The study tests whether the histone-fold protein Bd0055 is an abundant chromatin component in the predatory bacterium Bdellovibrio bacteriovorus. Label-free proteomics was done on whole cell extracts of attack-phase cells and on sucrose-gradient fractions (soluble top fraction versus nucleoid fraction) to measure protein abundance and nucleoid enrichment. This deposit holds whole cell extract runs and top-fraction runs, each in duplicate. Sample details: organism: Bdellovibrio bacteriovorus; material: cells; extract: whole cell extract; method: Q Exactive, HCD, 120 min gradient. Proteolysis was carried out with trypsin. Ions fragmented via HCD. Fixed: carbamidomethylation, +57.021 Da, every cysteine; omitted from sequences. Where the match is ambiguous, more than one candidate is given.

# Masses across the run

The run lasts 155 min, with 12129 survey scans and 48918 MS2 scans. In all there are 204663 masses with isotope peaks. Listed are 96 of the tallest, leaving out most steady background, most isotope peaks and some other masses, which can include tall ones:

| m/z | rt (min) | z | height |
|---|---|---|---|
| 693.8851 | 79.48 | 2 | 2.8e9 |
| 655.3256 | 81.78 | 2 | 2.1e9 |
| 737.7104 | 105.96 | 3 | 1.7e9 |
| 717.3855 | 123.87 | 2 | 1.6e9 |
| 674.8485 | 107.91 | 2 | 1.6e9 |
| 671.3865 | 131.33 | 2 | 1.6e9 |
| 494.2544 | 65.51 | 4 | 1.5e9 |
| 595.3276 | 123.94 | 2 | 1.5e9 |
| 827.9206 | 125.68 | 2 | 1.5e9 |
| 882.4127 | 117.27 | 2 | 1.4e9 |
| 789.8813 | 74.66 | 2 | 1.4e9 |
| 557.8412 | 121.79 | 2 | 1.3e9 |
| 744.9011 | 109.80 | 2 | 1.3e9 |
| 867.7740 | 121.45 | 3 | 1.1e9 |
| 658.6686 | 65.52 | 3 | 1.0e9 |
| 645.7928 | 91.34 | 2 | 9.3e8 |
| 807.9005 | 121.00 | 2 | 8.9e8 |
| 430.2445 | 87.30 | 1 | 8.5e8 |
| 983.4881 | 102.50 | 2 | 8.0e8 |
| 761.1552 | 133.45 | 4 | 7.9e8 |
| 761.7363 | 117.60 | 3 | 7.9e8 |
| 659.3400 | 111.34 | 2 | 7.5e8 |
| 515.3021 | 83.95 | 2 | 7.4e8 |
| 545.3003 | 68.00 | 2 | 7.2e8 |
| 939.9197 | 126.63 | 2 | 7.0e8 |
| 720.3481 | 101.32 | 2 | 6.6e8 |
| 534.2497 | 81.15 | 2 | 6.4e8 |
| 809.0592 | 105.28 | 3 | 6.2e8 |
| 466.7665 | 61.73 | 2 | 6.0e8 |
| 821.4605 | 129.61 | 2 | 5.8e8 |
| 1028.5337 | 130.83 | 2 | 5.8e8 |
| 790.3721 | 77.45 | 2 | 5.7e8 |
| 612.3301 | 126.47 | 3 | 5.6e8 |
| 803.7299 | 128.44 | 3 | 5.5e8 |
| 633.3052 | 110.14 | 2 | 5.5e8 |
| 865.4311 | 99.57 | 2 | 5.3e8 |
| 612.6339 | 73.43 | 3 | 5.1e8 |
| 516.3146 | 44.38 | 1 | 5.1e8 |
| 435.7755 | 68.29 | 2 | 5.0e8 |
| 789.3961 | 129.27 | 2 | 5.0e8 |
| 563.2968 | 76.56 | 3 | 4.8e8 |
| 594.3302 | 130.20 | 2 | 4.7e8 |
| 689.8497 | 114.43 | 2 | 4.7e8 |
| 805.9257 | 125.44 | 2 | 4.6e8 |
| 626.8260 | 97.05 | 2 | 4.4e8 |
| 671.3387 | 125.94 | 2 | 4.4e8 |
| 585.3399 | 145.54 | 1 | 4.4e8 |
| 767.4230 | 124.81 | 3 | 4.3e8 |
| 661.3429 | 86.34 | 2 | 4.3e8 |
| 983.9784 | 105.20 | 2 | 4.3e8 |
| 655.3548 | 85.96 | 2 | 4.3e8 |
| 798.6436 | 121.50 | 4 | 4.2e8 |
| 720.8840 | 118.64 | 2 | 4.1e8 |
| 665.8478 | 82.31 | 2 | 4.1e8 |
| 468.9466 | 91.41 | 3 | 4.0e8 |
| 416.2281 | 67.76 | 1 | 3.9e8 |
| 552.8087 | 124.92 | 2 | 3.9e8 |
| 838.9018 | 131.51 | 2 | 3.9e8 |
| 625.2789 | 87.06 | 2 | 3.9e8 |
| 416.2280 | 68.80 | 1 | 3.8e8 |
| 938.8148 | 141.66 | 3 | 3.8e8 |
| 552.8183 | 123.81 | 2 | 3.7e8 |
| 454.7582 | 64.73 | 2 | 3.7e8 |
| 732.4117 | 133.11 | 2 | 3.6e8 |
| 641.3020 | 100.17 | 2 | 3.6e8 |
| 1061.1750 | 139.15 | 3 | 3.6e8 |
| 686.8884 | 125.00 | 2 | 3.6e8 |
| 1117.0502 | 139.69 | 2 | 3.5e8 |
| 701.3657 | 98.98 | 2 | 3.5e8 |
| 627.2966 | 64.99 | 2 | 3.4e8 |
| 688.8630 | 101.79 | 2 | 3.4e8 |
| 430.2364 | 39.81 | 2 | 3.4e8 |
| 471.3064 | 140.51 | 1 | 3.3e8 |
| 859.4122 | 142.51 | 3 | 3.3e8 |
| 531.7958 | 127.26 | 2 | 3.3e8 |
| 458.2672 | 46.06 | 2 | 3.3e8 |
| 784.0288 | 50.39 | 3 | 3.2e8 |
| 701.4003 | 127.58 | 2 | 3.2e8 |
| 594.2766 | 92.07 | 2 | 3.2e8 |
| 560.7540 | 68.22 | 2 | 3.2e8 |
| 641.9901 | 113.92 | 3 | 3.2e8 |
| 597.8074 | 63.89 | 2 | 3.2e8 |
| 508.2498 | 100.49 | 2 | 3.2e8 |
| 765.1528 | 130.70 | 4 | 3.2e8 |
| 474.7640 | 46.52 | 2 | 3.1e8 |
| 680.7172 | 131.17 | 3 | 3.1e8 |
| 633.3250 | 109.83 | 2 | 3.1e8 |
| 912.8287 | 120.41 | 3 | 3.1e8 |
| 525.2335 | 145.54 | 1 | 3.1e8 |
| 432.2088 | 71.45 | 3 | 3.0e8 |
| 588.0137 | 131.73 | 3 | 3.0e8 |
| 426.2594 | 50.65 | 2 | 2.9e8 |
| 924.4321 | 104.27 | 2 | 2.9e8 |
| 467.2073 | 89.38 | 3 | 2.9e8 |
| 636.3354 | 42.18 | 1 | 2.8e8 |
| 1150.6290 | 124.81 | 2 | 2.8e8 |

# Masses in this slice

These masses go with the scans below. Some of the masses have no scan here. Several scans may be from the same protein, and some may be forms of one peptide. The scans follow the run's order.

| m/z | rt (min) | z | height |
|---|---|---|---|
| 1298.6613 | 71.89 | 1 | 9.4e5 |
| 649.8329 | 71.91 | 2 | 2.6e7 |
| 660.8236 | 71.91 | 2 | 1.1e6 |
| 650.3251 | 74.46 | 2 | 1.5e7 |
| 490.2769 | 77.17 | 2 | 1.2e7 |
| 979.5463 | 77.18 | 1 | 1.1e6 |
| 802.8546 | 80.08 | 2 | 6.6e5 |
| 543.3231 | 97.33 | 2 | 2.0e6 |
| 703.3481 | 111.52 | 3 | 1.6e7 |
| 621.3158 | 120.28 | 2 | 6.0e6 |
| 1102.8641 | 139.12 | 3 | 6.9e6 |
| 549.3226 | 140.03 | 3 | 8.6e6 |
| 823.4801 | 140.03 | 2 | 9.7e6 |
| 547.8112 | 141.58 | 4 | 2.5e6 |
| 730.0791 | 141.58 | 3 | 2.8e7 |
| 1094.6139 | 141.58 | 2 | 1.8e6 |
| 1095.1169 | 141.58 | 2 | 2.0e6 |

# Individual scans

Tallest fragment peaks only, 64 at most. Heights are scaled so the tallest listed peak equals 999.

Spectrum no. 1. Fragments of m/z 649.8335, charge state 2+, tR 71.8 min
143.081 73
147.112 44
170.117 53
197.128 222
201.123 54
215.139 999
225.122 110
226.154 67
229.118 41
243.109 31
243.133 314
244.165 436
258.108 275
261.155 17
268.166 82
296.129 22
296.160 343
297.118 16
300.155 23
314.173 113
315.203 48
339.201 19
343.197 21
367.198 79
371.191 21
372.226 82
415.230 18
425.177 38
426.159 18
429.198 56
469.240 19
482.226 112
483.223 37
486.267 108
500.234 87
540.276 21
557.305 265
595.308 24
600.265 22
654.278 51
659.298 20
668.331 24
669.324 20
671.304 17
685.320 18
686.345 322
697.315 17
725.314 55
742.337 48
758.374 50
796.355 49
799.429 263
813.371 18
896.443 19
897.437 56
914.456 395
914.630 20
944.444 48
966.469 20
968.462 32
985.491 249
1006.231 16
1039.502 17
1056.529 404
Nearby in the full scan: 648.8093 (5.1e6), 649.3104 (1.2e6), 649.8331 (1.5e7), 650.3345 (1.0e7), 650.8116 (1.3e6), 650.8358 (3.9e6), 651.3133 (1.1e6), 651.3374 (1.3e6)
Best match: EIAADLEANGAPK, 99%
Source protein: cytochrome-c oxidase (fixN, Q6MK05)
Explained peaks:
143.081 73 AA internal
147.112 44 y1+
170.117 53 n/a
197.128 222 n/a
201.123 54 DL-CO internal
215.139 999 a2+
225.122 110 b2-H2O+
226.154 67 y2-H2O+
229.118 41 DL internal
243.109 31 ANG internal
243.133 314 b2+
244.165 436 y2+
258.108 275 AAD internal
261.155 17 n/a
268.166 82 n/a
296.129 22 n/a
296.160 343 b3-H2O+
297.118 16 n/a
300.155 23 ADL internal
314.173 113 b3+
315.203 48 y3+
339.201 19 n/a
343.197 21 n/a
367.198 79 b4-H2O+
371.191 21 IAAD internal
372.226 82 y4+
415.230 18 n/a
425.177 38 n/a
426.159 18 n/a
429.198 56 ADLE internal
469.240 19 y5-NH3+
482.226 112 b5-H2O+
483.223 37 n/a
486.267 108 y5+
500.234 87 b5+
540.276 21 y6-NH3+
557.305 265 y6+
595.308 24 b6-H2O+
600.265 22 n/a
654.278 51 n/a
659.298 20 n/a
668.331 24 y7-H2O+
669.324 20 y7-NH3+
671.304 17 n/a
685.320 18 n/a
686.345 322 y7+
697.315 17 n/a
725.314 55 n/a
742.337 48 n/a
758.374 50 n/a
796.355 49 n/a
799.429 263 y8+
813.371 18 n/a
896.443 19 y9-H2O+
897.437 56 y9-NH3+
914.456 395 y9+
914.630 20 n/a
944.444 48 n/a
966.469 20 n/a
968.462 32 y10-NH3+
985.491 249 y10+
1006.231 16 n/a
1039.502 17 y11-NH3+
1056.529 404 y11+

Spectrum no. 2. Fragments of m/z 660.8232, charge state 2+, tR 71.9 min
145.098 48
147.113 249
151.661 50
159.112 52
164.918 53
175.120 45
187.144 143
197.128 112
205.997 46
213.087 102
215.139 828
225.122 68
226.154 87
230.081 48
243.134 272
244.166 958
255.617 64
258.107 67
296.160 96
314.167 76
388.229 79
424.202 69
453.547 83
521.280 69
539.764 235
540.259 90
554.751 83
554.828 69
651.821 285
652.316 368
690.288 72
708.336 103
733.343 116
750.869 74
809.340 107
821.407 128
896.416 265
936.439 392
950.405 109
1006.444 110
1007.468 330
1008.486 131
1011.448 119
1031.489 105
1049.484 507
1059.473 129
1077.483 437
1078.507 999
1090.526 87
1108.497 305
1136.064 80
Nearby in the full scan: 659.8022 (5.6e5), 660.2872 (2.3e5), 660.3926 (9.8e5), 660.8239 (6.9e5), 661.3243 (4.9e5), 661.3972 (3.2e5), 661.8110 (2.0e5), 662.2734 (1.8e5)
Compared with scan 1, the neutral mass is about 21.98 Da heavier. Recurring here: that scan's b2+, b3+, y1+ and y2+. Moved by the same mass: that scan's y7+ to 708.34, y8+ to 821.41, y9+ to 936.44, y10+ to 1007.47, y11+ to 1078.51.
Best match: EIAADLEANGAPK plus a sodium ion in place of a proton (+21.982 Da), site not determined, 90%
Source protein: cytochrome-c oxidase (fixN, Q6MK05)
Explained peaks:
145.098 48 n/a
147.113 249 y1+
151.661 50 n/a
159.112 52 n/a
164.918 53 n/a
175.120 45 n/a
187.144 143 n/a
197.128 112 n/a
205.997 46 n/a
213.087 102 n/a
215.139 828 a2+
225.122 68 b2-H2O+
226.154 87 y2-H2O+
230.081 48 n/a
243.134 272 b2+
244.166 958 y2+
255.617 64 n/a
258.107 67 AAD internal
296.160 96 b3-H2O+
314.167 76 b3+
388.229 79 n/a
424.202 69 n/a
453.547 83 n/a
521.280 69 n/a
539.764 235 y11++
540.259 90 n/a
554.751 83 n/a
554.828 69 n/a
651.821 285 parent-H2O++
652.316 368 parent-NH3++
690.288 72 n/a
708.336 103 y7+
733.343 116 n/a
750.869 74 n/a
809.340 107 n/a
821.407 128 y8+
896.416 265 n/a
936.439 392 y9+
950.405 109 n/a
1006.444 110 b10+
1007.468 330 y10+
1008.486 131 n/a
1011.448 119 n/a
1031.489 105 n/a
1049.484 507 a11+
1059.473 129 b11-H2O+
1077.483 437 b11+
1078.507 999 y11+
1090.526 87 n/a
1108.497 305 n/a
1136.064 80 n/a

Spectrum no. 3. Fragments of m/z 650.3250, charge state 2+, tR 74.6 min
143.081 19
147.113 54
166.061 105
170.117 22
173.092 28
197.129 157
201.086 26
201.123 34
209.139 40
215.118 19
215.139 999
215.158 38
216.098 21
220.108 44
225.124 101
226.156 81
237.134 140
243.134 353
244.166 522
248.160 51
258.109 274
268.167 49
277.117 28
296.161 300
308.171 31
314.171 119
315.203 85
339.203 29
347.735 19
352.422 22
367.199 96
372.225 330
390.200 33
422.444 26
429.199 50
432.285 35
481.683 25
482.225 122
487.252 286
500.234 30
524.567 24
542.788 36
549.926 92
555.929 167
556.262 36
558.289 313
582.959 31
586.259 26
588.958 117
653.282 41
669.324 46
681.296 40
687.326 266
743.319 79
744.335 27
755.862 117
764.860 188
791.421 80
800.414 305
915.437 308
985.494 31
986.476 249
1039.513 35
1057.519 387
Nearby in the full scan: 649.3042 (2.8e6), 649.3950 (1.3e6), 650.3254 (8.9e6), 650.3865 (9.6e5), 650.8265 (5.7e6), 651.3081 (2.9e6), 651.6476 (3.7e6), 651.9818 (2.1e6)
Relative to scan 1, this peptide measures about 0.98 Da heavier. Shared peaks include scan 1's b2+, b3+, b5+, y1+, y2+, y3+ and y4+. Moved by the same mass: that scan's y5+ to 487.25, y6+ to 558.29, y7+ to 687.33, y8+ to 800.41, y9+ to 915.44.
Best match: EIAADLEAN(+0.98)GAPK, 99%
Source protein: cytochrome-c oxidase (fixN, Q6MK05)
Explained peaks:
143.081 19 AA internal
147.113 54 y1+
166.061 105 n/a
170.117 22 n/a
173.092 28 EA-CO internal
197.129 157 n/a
201.086 26 EA internal
201.123 34 n/a
209.139 40 n/a
215.118 19 n/a
215.139 999 a2+
215.158 38 n/a
216.098 21 n/a
220.108 44 n/a
225.124 101 b2-H2O+
226.156 81 y2-H2O+
237.134 140 n/a
243.134 353 b2+
244.166 522 y2+
248.160 51 n/a
258.109 274 AAD internal
268.167 49 n/a
277.117 28 n/a
296.161 300 b3-H2O+
308.171 31 n/a
314.171 119 b3+
315.203 85 y3+
339.203 29 n/a
347.735 19 n/a
352.422 22 n/a
367.199 96 b4-H2O+
372.225 330 y4+
390.200 33 n/a
422.444 26 n/a
429.199 50 ADLE internal
432.285 35 n/a
481.683 25 n/a
482.225 122 b5-H2O+
487.252 286 y5+
500.234 30 b5+
524.567 24 n/a
542.788 36 n/a
549.926 92 n/a
555.929 167 n/a
556.262 36 n/a
558.289 313 y6+
582.959 31 n/a
586.259 26 n/a
588.958 117 n/a
653.282 41 n/a
669.324 46 y7-H2O+
681.296 40 n/a
687.326 266 y7+
743.319 79 n/a
744.335 27 n/a
755.862 117 n/a
764.860 188 n/a
791.421 80 n/a
800.414 305 y8+
915.437 308 y9+
985.494 31 n/a
986.476 249 y10+
1039.513 35 y11-H2O+
1057.519 387 y11+

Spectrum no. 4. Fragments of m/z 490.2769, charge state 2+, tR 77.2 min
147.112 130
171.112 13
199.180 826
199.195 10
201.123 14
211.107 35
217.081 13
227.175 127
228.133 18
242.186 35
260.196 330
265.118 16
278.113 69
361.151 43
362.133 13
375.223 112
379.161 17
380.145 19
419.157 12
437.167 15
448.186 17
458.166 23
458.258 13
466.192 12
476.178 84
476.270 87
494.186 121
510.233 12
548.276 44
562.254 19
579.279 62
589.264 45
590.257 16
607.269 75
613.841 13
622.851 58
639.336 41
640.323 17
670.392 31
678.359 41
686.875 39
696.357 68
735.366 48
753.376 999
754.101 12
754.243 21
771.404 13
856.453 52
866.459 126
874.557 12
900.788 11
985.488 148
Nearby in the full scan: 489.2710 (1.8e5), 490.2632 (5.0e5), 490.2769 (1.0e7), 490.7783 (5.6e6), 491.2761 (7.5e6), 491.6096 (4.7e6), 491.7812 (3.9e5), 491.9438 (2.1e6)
Best match: LIGGYTDLK, 99%
Source protein: Glutaredoxin (grxC, Q6MNE8)
Explained peaks:
147.112 130 y1+
171.112 13 IG internal
199.180 826 a2+
199.195 10 n/a
201.123 14 n/a
211.107 35 n/a
217.081 13 TD internal
227.175 127 b2+
228.133 18 IGG internal
242.186 35 y2-H2O+
260.196 330 y2+
265.118 16 YT internal
278.113 69 GGY internal
361.151 43 n/a
362.133 13 YTD-H2O internal
375.223 112 y3+
379.161 17 GGYT internal
380.145 19 YTD internal
419.157 12 n/a
437.167 15 GYTD internal
448.186 17 n/a
458.166 23 n/a
458.258 13 y4-H2O+
466.192 12 n/a
476.178 84 n/a
476.270 87 y4+
494.186 121 n/a
510.233 12 n/a
548.276 44 n/a
562.254 19 n/a
579.279 62 n/a
589.264 45 n/a
590.257 16 n/a
607.269 75 n/a
613.841 13 n/a
622.851 58 n/a
639.336 41 y5+
640.323 17 n/a
670.392 31 n/a
678.359 41 n/a
686.875 39 n/a
696.357 68 y6+
735.366 48 y7-H2O+
753.376 999 y7+
754.101 12 n/a
754.243 21 n/a
771.404 13 n/a
856.453 52 n/a
866.459 126 y8+
874.557 12 n/a
900.788 11 n/a
985.488 148 n/a

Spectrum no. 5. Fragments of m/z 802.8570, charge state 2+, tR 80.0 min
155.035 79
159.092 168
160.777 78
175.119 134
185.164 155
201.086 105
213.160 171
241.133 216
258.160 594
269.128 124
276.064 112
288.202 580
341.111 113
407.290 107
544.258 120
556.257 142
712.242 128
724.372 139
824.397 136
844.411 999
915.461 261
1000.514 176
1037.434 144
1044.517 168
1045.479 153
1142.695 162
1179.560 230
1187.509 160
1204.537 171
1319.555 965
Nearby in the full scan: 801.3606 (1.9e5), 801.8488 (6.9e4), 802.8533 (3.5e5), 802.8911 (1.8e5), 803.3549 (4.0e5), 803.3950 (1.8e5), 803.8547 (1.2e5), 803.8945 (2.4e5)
Best match: WVDCEAPSQEDLR, 99%
Source protein: Magnesium and cobalt transport protein (corA, Q6MP36)
Explained peaks:
155.035 79 n/a
159.092 168 immonium W
160.777 78 n/a
175.119 134 y1+
185.164 155 n/a
201.086 105 EA internal
213.160 171 n/a
241.133 216 n/a
258.160 594 a2+
269.128 124 n/a
276.064 112 DC internal
288.202 580 y2+
341.111 113 n/a
407.290 107 n/a
544.258 120 n/a
556.257 142 n/a
712.242 128 n/a
724.372 139 n/a
824.397 136 n/a
844.411 999 y7+
915.461 261 y8+
1000.514 176 n/a
1037.434 144 n/a
1044.517 168 n/a
1045.479 153 n/a
1142.695 162 n/a
1179.560 230 n/a
1187.509 160 y10-NH3+
1204.537 171 y10+
1319.555 965 y11+

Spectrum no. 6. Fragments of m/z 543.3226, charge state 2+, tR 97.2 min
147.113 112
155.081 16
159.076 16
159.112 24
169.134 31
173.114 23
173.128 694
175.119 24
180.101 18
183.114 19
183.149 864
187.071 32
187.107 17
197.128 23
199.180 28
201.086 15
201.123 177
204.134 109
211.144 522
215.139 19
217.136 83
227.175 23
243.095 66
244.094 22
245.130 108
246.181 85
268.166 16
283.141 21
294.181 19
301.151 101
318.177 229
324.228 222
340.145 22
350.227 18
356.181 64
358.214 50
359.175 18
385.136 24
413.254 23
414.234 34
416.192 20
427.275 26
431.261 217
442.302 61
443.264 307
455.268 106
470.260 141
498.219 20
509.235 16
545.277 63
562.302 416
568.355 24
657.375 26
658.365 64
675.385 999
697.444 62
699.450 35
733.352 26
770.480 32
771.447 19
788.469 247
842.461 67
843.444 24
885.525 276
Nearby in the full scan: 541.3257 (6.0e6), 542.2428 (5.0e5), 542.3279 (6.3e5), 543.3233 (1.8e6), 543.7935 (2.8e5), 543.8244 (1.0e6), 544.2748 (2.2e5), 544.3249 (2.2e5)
Best match: TVPIIMINGK, 99%
Source protein: Glutaredoxin (grxC, Q6MNE8)
Explained peaks:
147.113 112 y1+
155.081 16 n/a
159.076 16 n/a
159.112 24 n/a
169.134 31 VP-CO internal
173.114 23 n/a
173.128 694 a2+
175.119 24 n/a
180.101 18 n/a
183.114 19 b2-H2O+
183.149 864 PI-CO internal
187.071 32 n/a
187.107 17 y2-NH3+
197.128 23 VP internal
199.180 28 II-CO internal
201.086 15 n/a
201.123 177 b2+
204.134 109 y2+
211.144 522 PI internal
215.139 19 n/a
217.136 83 IM-CO internal
227.175 23 II internal
243.095 66 n/a
244.094 22 n/a
245.130 108 IM internal
246.181 85 n/a
268.166 16 n/a
283.141 21 n/a
294.181 19 n/a
301.151 101 y3-NH3+
318.177 229 y3+
324.228 222 PII internal
340.145 22 n/a
350.227 18 n/a
356.181 64 n/a
358.214 50 IIM internal
359.175 18 MIN internal
385.136 24 n/a
413.254 23 n/a
414.234 34 y4-NH3+
416.192 20 MING internal
427.275 26 n/a
431.261 217 y4+
442.302 61 n/a
443.264 307 y8++
455.268 106 PIIM internal
470.260 141 n/a
498.219 20 n/a
509.235 16 n/a
545.277 63 y5-NH3+
562.302 416 y5+
568.355 24 PIIMI internal
657.375 26 n/a
658.365 64 n/a
675.385 999 y6+
697.444 62 n/a
699.450 35 n/a
733.352 26 n/a
770.480 32 n/a
771.447 19 y7-NH3+
788.469 247 y7+
842.461 67 n/a
843.444 24 n/a
885.525 276 y8+

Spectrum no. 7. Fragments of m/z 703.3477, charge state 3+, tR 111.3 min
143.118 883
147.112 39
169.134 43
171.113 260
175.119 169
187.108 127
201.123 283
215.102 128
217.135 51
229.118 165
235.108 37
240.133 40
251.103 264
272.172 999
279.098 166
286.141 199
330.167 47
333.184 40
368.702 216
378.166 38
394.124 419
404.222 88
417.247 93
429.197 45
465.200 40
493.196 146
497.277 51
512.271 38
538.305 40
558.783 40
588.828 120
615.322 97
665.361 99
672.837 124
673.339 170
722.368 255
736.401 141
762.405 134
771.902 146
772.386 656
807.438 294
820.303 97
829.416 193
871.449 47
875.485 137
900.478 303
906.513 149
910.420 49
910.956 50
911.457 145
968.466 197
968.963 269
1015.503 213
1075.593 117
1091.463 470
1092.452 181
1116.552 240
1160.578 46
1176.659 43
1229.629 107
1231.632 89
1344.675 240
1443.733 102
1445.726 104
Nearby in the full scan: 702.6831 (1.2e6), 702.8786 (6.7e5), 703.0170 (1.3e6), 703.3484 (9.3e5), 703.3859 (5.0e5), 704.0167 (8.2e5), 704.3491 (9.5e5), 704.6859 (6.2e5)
Best match: GIDYDVVDLTDKPEEIER at M+2, 99%
Source protein: Glutaredoxin (grxC, Q6MNE8)
Explained peaks:
143.118 883 a2+
147.112 39 n/a
169.134 43 n/a
171.113 260 b2+
175.119 169 y1+
187.108 127 DV-CO internal
201.123 283 ID-CO internal
215.102 128 DV internal
217.135 51 n/a
229.118 165 ID internal
235.108 37 n/a
240.133 40 n/a
251.103 264 DY-CO internal
272.172 999 n/a
279.098 166 DY internal
286.141 199 b3+
330.167 47 DLT internal
333.184 40 n/a
368.702 216 n/a
378.166 38 YDV internal
394.124 419 DYD internal
404.222 88 n/a
417.247 93 y3+
429.197 45 DVVD internal
465.200 40 n/a
493.196 146 DYDV internal
497.277 51 n/a
512.271 38 n/a
538.305 40 n/a
558.783 40 y9++
588.828 120 n/a
615.322 97 y10++
665.361 99 n/a
672.837 124 y11++
673.339 170 y11++ 13C
722.368 255 y12++
736.401 141 n/a
762.405 134 n/a
771.902 146 y13++
772.386 656 y6+
807.438 294 n/a
820.303 97 n/a
829.416 193 y14++
871.449 47 n/a
875.485 137 n/a
900.478 303 y7+
906.513 149 n/a
910.420 49 n/a
910.956 50 y15++
911.457 145 y15++ 13C
968.466 197 y16++
968.963 269 y16++ 13C
1015.503 213 y8+
1075.593 117 n/a
1091.463 470 n/a
1092.452 181 n/a
1116.552 240 y9+
1160.578 46 n/a
1176.659 43 n/a
1229.629 107 y10+
1231.632 89 n/a
1344.675 240 y11+
1443.733 102 y12+
1445.726 104 n/a

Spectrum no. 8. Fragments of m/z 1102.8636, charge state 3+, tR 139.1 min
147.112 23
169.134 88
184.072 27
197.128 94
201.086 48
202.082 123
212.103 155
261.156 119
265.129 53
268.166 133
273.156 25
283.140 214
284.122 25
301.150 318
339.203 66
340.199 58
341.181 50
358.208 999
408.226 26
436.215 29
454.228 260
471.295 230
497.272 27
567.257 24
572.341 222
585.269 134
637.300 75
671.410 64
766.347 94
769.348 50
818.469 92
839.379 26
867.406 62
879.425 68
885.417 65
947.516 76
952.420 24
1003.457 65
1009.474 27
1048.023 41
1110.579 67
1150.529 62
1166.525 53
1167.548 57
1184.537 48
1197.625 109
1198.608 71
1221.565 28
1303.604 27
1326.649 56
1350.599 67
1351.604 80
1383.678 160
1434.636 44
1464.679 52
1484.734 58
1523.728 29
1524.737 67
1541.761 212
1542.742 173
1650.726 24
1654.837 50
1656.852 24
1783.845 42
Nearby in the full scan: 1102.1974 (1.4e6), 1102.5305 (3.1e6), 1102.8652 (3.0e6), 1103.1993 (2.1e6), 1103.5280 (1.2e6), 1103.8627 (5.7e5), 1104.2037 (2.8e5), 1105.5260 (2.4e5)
Best match: no reliable match

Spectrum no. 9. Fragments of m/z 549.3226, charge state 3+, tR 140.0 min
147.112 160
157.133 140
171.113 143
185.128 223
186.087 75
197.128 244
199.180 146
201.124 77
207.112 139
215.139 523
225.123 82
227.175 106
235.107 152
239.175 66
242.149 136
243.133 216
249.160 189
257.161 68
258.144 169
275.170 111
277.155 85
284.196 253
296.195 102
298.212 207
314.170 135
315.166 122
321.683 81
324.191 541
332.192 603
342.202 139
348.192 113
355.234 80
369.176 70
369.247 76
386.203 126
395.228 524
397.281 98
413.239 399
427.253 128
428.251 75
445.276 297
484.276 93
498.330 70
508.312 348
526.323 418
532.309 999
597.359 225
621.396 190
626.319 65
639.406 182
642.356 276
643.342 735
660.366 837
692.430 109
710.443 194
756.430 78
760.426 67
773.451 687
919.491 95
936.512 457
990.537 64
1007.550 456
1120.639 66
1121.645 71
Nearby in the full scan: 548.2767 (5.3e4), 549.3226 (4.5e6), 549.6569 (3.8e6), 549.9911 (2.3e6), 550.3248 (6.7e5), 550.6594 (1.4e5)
Best match: EIVALIAYLQSLGQK, 99%
Source protein: cytochrome-c oxidase (fixN, Q6MK05)
Explained peaks:
147.112 160 y1+
157.133 140 AL-CO internal
171.113 143 VA internal
185.128 223 AL internal
186.087 75 GQ internal
197.128 244 n/a
199.180 146 LI-CO internal
201.124 77 SL internal
207.112 139 AY-CO internal
215.139 523 a2+
225.123 82 b2-H2O+
227.175 106 LI internal
235.107 152 AY internal
239.175 66 n/a
242.149 136 LQ internal
243.133 216 b2+
249.160 189 YL-CO internal
257.161 68 y2-H2O+
258.144 169 y2-NH3+
275.170 111 y2+
277.155 85 YL internal
284.196 253 IVA internal
296.195 102 n/a
298.212 207 ALI internal
314.170 135 n/a
315.166 122 y3-NH3+
321.683 81 y6-H2O++
324.191 541 b3-H2O+
332.192 603 y3+
342.202 139 b3+
348.192 113 IAY internal
355.234 80 n/a
369.176 70 n/a
369.247 76 ALIA internal
386.203 126 QSLG internal
395.228 524 b4-H2O+
397.281 98 IVAL internal
413.239 399 b4+
427.253 128 n/a
428.251 75 y4-NH3+
445.276 297 y4+
484.276 93 n/a
498.330 70 a5+
508.312 348 b5-H2O+
526.323 418 b5+
532.309 999 y5+
597.359 225 n/a
621.396 190 b6-H2O+
626.319 65 n/a
639.406 182 b6+
642.356 276 y6-H2O+
643.342 735 y6-NH3+
660.366 837 y6+
692.430 109 b7-H2O+
710.443 194 b7+
756.430 78 y7-NH3+
760.426 67 n/a
773.451 687 y7+
919.491 95 y8-NH3+
936.512 457 y8+
990.537 64 n/a
1007.550 456 y9+
1120.639 66 y10+
1121.645 71 y10+ 13C

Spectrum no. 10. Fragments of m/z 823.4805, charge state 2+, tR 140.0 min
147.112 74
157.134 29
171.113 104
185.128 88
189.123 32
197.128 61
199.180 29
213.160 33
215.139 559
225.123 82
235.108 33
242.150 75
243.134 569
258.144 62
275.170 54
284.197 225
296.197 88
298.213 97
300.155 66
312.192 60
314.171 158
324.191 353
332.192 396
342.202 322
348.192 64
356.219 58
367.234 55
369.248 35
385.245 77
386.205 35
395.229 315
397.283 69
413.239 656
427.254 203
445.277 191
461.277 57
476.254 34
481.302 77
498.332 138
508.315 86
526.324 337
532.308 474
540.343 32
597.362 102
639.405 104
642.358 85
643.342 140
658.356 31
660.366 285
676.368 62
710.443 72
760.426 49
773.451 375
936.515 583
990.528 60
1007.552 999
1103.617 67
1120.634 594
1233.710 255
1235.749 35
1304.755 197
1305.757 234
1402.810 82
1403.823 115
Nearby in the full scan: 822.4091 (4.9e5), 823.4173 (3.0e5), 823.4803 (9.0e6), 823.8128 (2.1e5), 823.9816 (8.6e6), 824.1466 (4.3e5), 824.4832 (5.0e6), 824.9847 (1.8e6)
Same neutral mass as scan 9, at another charge and at about the same time. Recurring here: scan 9's y3+, y4+, y5+, y6+, y7+, y8+, y9+ and y10+.
Best match: EIVALIAYLQSLGQK, 99%
Source protein: cytochrome-c oxidase (fixN, Q6MK05)
Explained peaks:
147.112 74 y1+
157.134 29 AL-CO internal
171.113 104 VA internal
185.128 88 AL internal
189.123 32 n/a
197.128 61 n/a
199.180 29 n/a
213.160 33 IV internal
215.139 559 a2+
225.123 82 b2-H2O+
235.108 33 AY internal
242.150 75 LQ internal
243.134 569 b2+
258.144 62 y2-NH3+
275.170 54 y2+
284.197 225 IVA internal
296.197 88 n/a
298.213 97 ALI internal
300.155 66 n/a
312.192 60 n/a
314.171 158 n/a
324.191 353 b3-H2O+
332.192 396 y3+
342.202 322 b3+
348.192 64 IAY internal
356.219 58 n/a
367.234 55 n/a
369.248 35 ALIA internal
385.245 77 a4+
386.205 35 QSLG internal
395.229 315 b4-H2O+
397.283 69 IVAL internal
413.239 656 b4+
427.254 203 n/a
445.277 191 y4+
461.277 57 LIAY internal
476.254 34 n/a
481.302 77 n/a
498.332 138 a5+
508.315 86 b5-H2O+
526.324 337 b5+
532.308 474 y5+
540.343 32 n/a
597.362 102 n/a
639.405 104 b6+
642.358 85 y6-H2O+
643.342 140 y6-NH3+
658.356 31 n/a
660.366 285 y6+
676.368 62 n/a
710.443 72 b7+
760.426 49 n/a
773.451 375 y7+
936.515 583 y8+
990.528 60 y9-NH3+
1007.552 999 y9+
1103.617 67 y10-NH3+
1120.634 594 y10+
1233.710 255 y11+
1235.749 35 n/a
1304.755 197 y12+
1305.757 234 y12+ 13C
1402.810 82 n/a
1403.823 115 y13+

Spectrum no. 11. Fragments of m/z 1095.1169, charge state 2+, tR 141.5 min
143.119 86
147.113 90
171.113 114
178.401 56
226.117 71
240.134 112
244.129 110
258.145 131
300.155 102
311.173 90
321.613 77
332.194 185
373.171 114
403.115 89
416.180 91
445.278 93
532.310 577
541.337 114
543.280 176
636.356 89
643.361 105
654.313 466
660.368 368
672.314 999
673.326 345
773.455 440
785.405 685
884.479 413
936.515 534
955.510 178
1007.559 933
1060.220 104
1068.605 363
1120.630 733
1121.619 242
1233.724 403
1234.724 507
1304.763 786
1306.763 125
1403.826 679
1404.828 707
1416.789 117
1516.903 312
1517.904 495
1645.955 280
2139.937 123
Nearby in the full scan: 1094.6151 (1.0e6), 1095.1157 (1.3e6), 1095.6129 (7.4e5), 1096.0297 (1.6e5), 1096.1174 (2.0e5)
Best match: GLEDKEIVALIAYLQSLGQK at M+1, 99%
Source protein: cytochrome-c oxidase (fixN, Q6MK05)
Explained peaks:
143.119 86 a2+
147.113 90 y1+
171.113 114 b2+
178.401 56 n/a
226.117 71 n/a
240.134 112 n/a
244.129 110 DK internal
258.145 131 y2-NH3+
300.155 102 b3+
311.173 90 n/a
321.613 77 n/a
332.194 185 y3+
373.171 114 EDK internal
403.115 89 n/a
416.180 91 n/a
445.278 93 y4+
532.310 577 y5+
541.337 114 n/a
543.280 176 b5+
636.356 89 n/a
643.361 105 n/a
654.313 466 b6-H2O+
660.368 368 y6+
672.314 999 b6+
673.326 345 n/a
773.455 440 y7+
785.405 685 b7+
884.479 413 b8+
936.515 534 y8+
955.510 178 b9+
1007.559 933 y9+
1060.220 104 n/a
1068.605 363 b10+
1120.630 733 y10+
1121.619 242 n/a
1233.724 403 y11+
1234.724 507 b12-H2O+
1304.763 786 y12+
1306.763 125 n/a
1403.826 679 y13+
1404.828 707 y13+ 13C
1416.789 117 n/a
1516.903 312 y14+
1517.904 495 y14+ 13C
1645.955 280 y15+
2139.937 123 n/a

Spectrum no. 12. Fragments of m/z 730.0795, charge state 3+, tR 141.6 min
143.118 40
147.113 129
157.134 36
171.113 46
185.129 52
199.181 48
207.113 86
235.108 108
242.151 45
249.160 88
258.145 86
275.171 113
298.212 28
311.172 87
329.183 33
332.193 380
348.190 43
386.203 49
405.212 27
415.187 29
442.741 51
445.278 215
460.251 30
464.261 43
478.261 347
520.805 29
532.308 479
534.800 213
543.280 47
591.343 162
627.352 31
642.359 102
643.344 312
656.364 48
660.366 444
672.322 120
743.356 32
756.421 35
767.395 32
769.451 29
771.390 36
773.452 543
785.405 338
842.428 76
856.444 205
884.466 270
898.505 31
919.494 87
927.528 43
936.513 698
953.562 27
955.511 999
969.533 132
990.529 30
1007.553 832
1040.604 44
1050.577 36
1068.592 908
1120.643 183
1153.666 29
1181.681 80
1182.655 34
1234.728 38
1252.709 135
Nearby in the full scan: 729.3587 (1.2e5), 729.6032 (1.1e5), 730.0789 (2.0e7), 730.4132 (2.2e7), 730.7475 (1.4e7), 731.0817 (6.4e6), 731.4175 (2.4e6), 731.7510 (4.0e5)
Compared with scan 10, this peptide measures about 542.27 Da heavier. Recurring here: that scan's y3+, y4+, y5+, y6+, y7+, y8+, y9+ and y10+. Shifted by that mass: that scan's b2+ to 785.41 (b7+ here), b3+ to 884.47 (b8+ here), b4+ to 955.51 (b9+ here), b5+ to 1068.59 (b10+ here), b6+ to 1181.68 (b11+ here).
Best match: GLEDKEIVALIAYLQSLGQK, 99%
Source protein: cytochrome-c oxidase (fixN, Q6MK05)
Explained peaks:
143.118 40 a2+
147.113 129 y1+
157.134 36 AL-CO internal
171.113 46 b2+
185.129 52 AL internal
199.181 48 n/a
207.113 86 AY-CO internal
235.108 108 AY internal
242.151 45 LQ internal
249.160 88 n/a
258.145 86 y2-NH3+
275.171 113 y2+
298.212 28 ALI internal
311.172 87 LQS-H2O internal
329.183 33 LQS internal
332.193 380 y3+
348.190 43 IAY internal
386.203 49 QSLG internal
405.212 27 YLQ internal
415.187 29 b4+
442.741 51 b8++
445.278 215 y4+
460.251 30 y8-NH3++
464.261 43 n/a
478.261 347 b9++
520.805 29 n/a
532.308 479 y5+
534.800 213 b10++
543.280 47 b5+
591.343 162 b11++
627.352 31 n/a
642.359 102 y6-H2O+
643.344 312 y6-NH3+
656.364 48 n/a
660.366 444 y6+
672.322 120 b6+
743.356 32 n/a
756.421 35 y7-NH3+
767.395 32 b7-H2O+
769.451 29 n/a
771.390 36 n/a
773.452 543 y7+
785.405 338 b7+
842.428 76 n/a
856.444 205 n/a
884.466 270 b8+
898.505 31 n/a
919.494 87 y8-NH3+
927.528 43 n/a
936.513 698 y8+
953.562 27 n/a
955.511 999 b9+
969.533 132 n/a
990.529 30 y9-NH3+
1007.553 832 y9+
1040.604 44 a10+
1050.577 36 b10-H2O+
1068.592 908 b10+
1120.643 183 y10+
1153.666 29 n/a
1181.681 80 b11+
1182.655 34 n/a
1234.728 38 n/a
1252.709 135 b12+

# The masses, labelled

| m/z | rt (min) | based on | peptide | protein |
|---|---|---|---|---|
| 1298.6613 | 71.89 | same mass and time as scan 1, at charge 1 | EIAADLEANGAPK | fixN |
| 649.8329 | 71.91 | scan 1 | EIAADLEANGAPK | fixN |
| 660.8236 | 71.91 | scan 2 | EIAADLEANGAPK with a sodium ion in place of a proton (+21.982 Da); the site is not settled | fixN |
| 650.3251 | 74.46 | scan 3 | EIAADLEAN(+0.98)GAPK | fixN |
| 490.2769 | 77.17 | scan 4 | LIGGYTDLK | grxC |
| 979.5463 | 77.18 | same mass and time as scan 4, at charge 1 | LIGGYTDLK | grxC |
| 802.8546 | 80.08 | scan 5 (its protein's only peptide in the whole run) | WVDCEAPSQEDLR | corA (rests on one peptide) |
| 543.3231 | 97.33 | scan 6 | TVPIIMINGK | grxC |
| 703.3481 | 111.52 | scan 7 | GIDYDVVDLTDKPEEIER at M+2 | grxC |
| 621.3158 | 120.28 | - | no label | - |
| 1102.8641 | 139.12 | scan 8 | no label | - |
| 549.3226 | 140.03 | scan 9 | EIVALIAYLQSLGQK | fixN |
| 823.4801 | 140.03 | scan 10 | EIVALIAYLQSLGQK | fixN |
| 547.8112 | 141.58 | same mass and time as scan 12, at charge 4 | GLEDKEIVALIAYLQSLGQK | fixN |
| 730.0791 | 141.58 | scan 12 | GLEDKEIVALIAYLQSLGQK | fixN |
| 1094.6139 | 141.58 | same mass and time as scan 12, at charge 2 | GLEDKEIVALIAYLQSLGQK | fixN |
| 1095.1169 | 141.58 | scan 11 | GLEDKEIVALIAYLQSLGQK at M+1 | fixN |

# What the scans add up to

- Scans 1, 2, 3, 9, 10, 11 and 12: 3 peptides of cytochrome-c oxidase (fixN, Q6MK05). These scans cover residues 670-702 of its 706 residues.
- Scans 4, 6 and 7: 3 peptides of Glutaredoxin (grxC, Q6MNE8). These scans cover residues 40-57 and 66-84 of its 98 residues.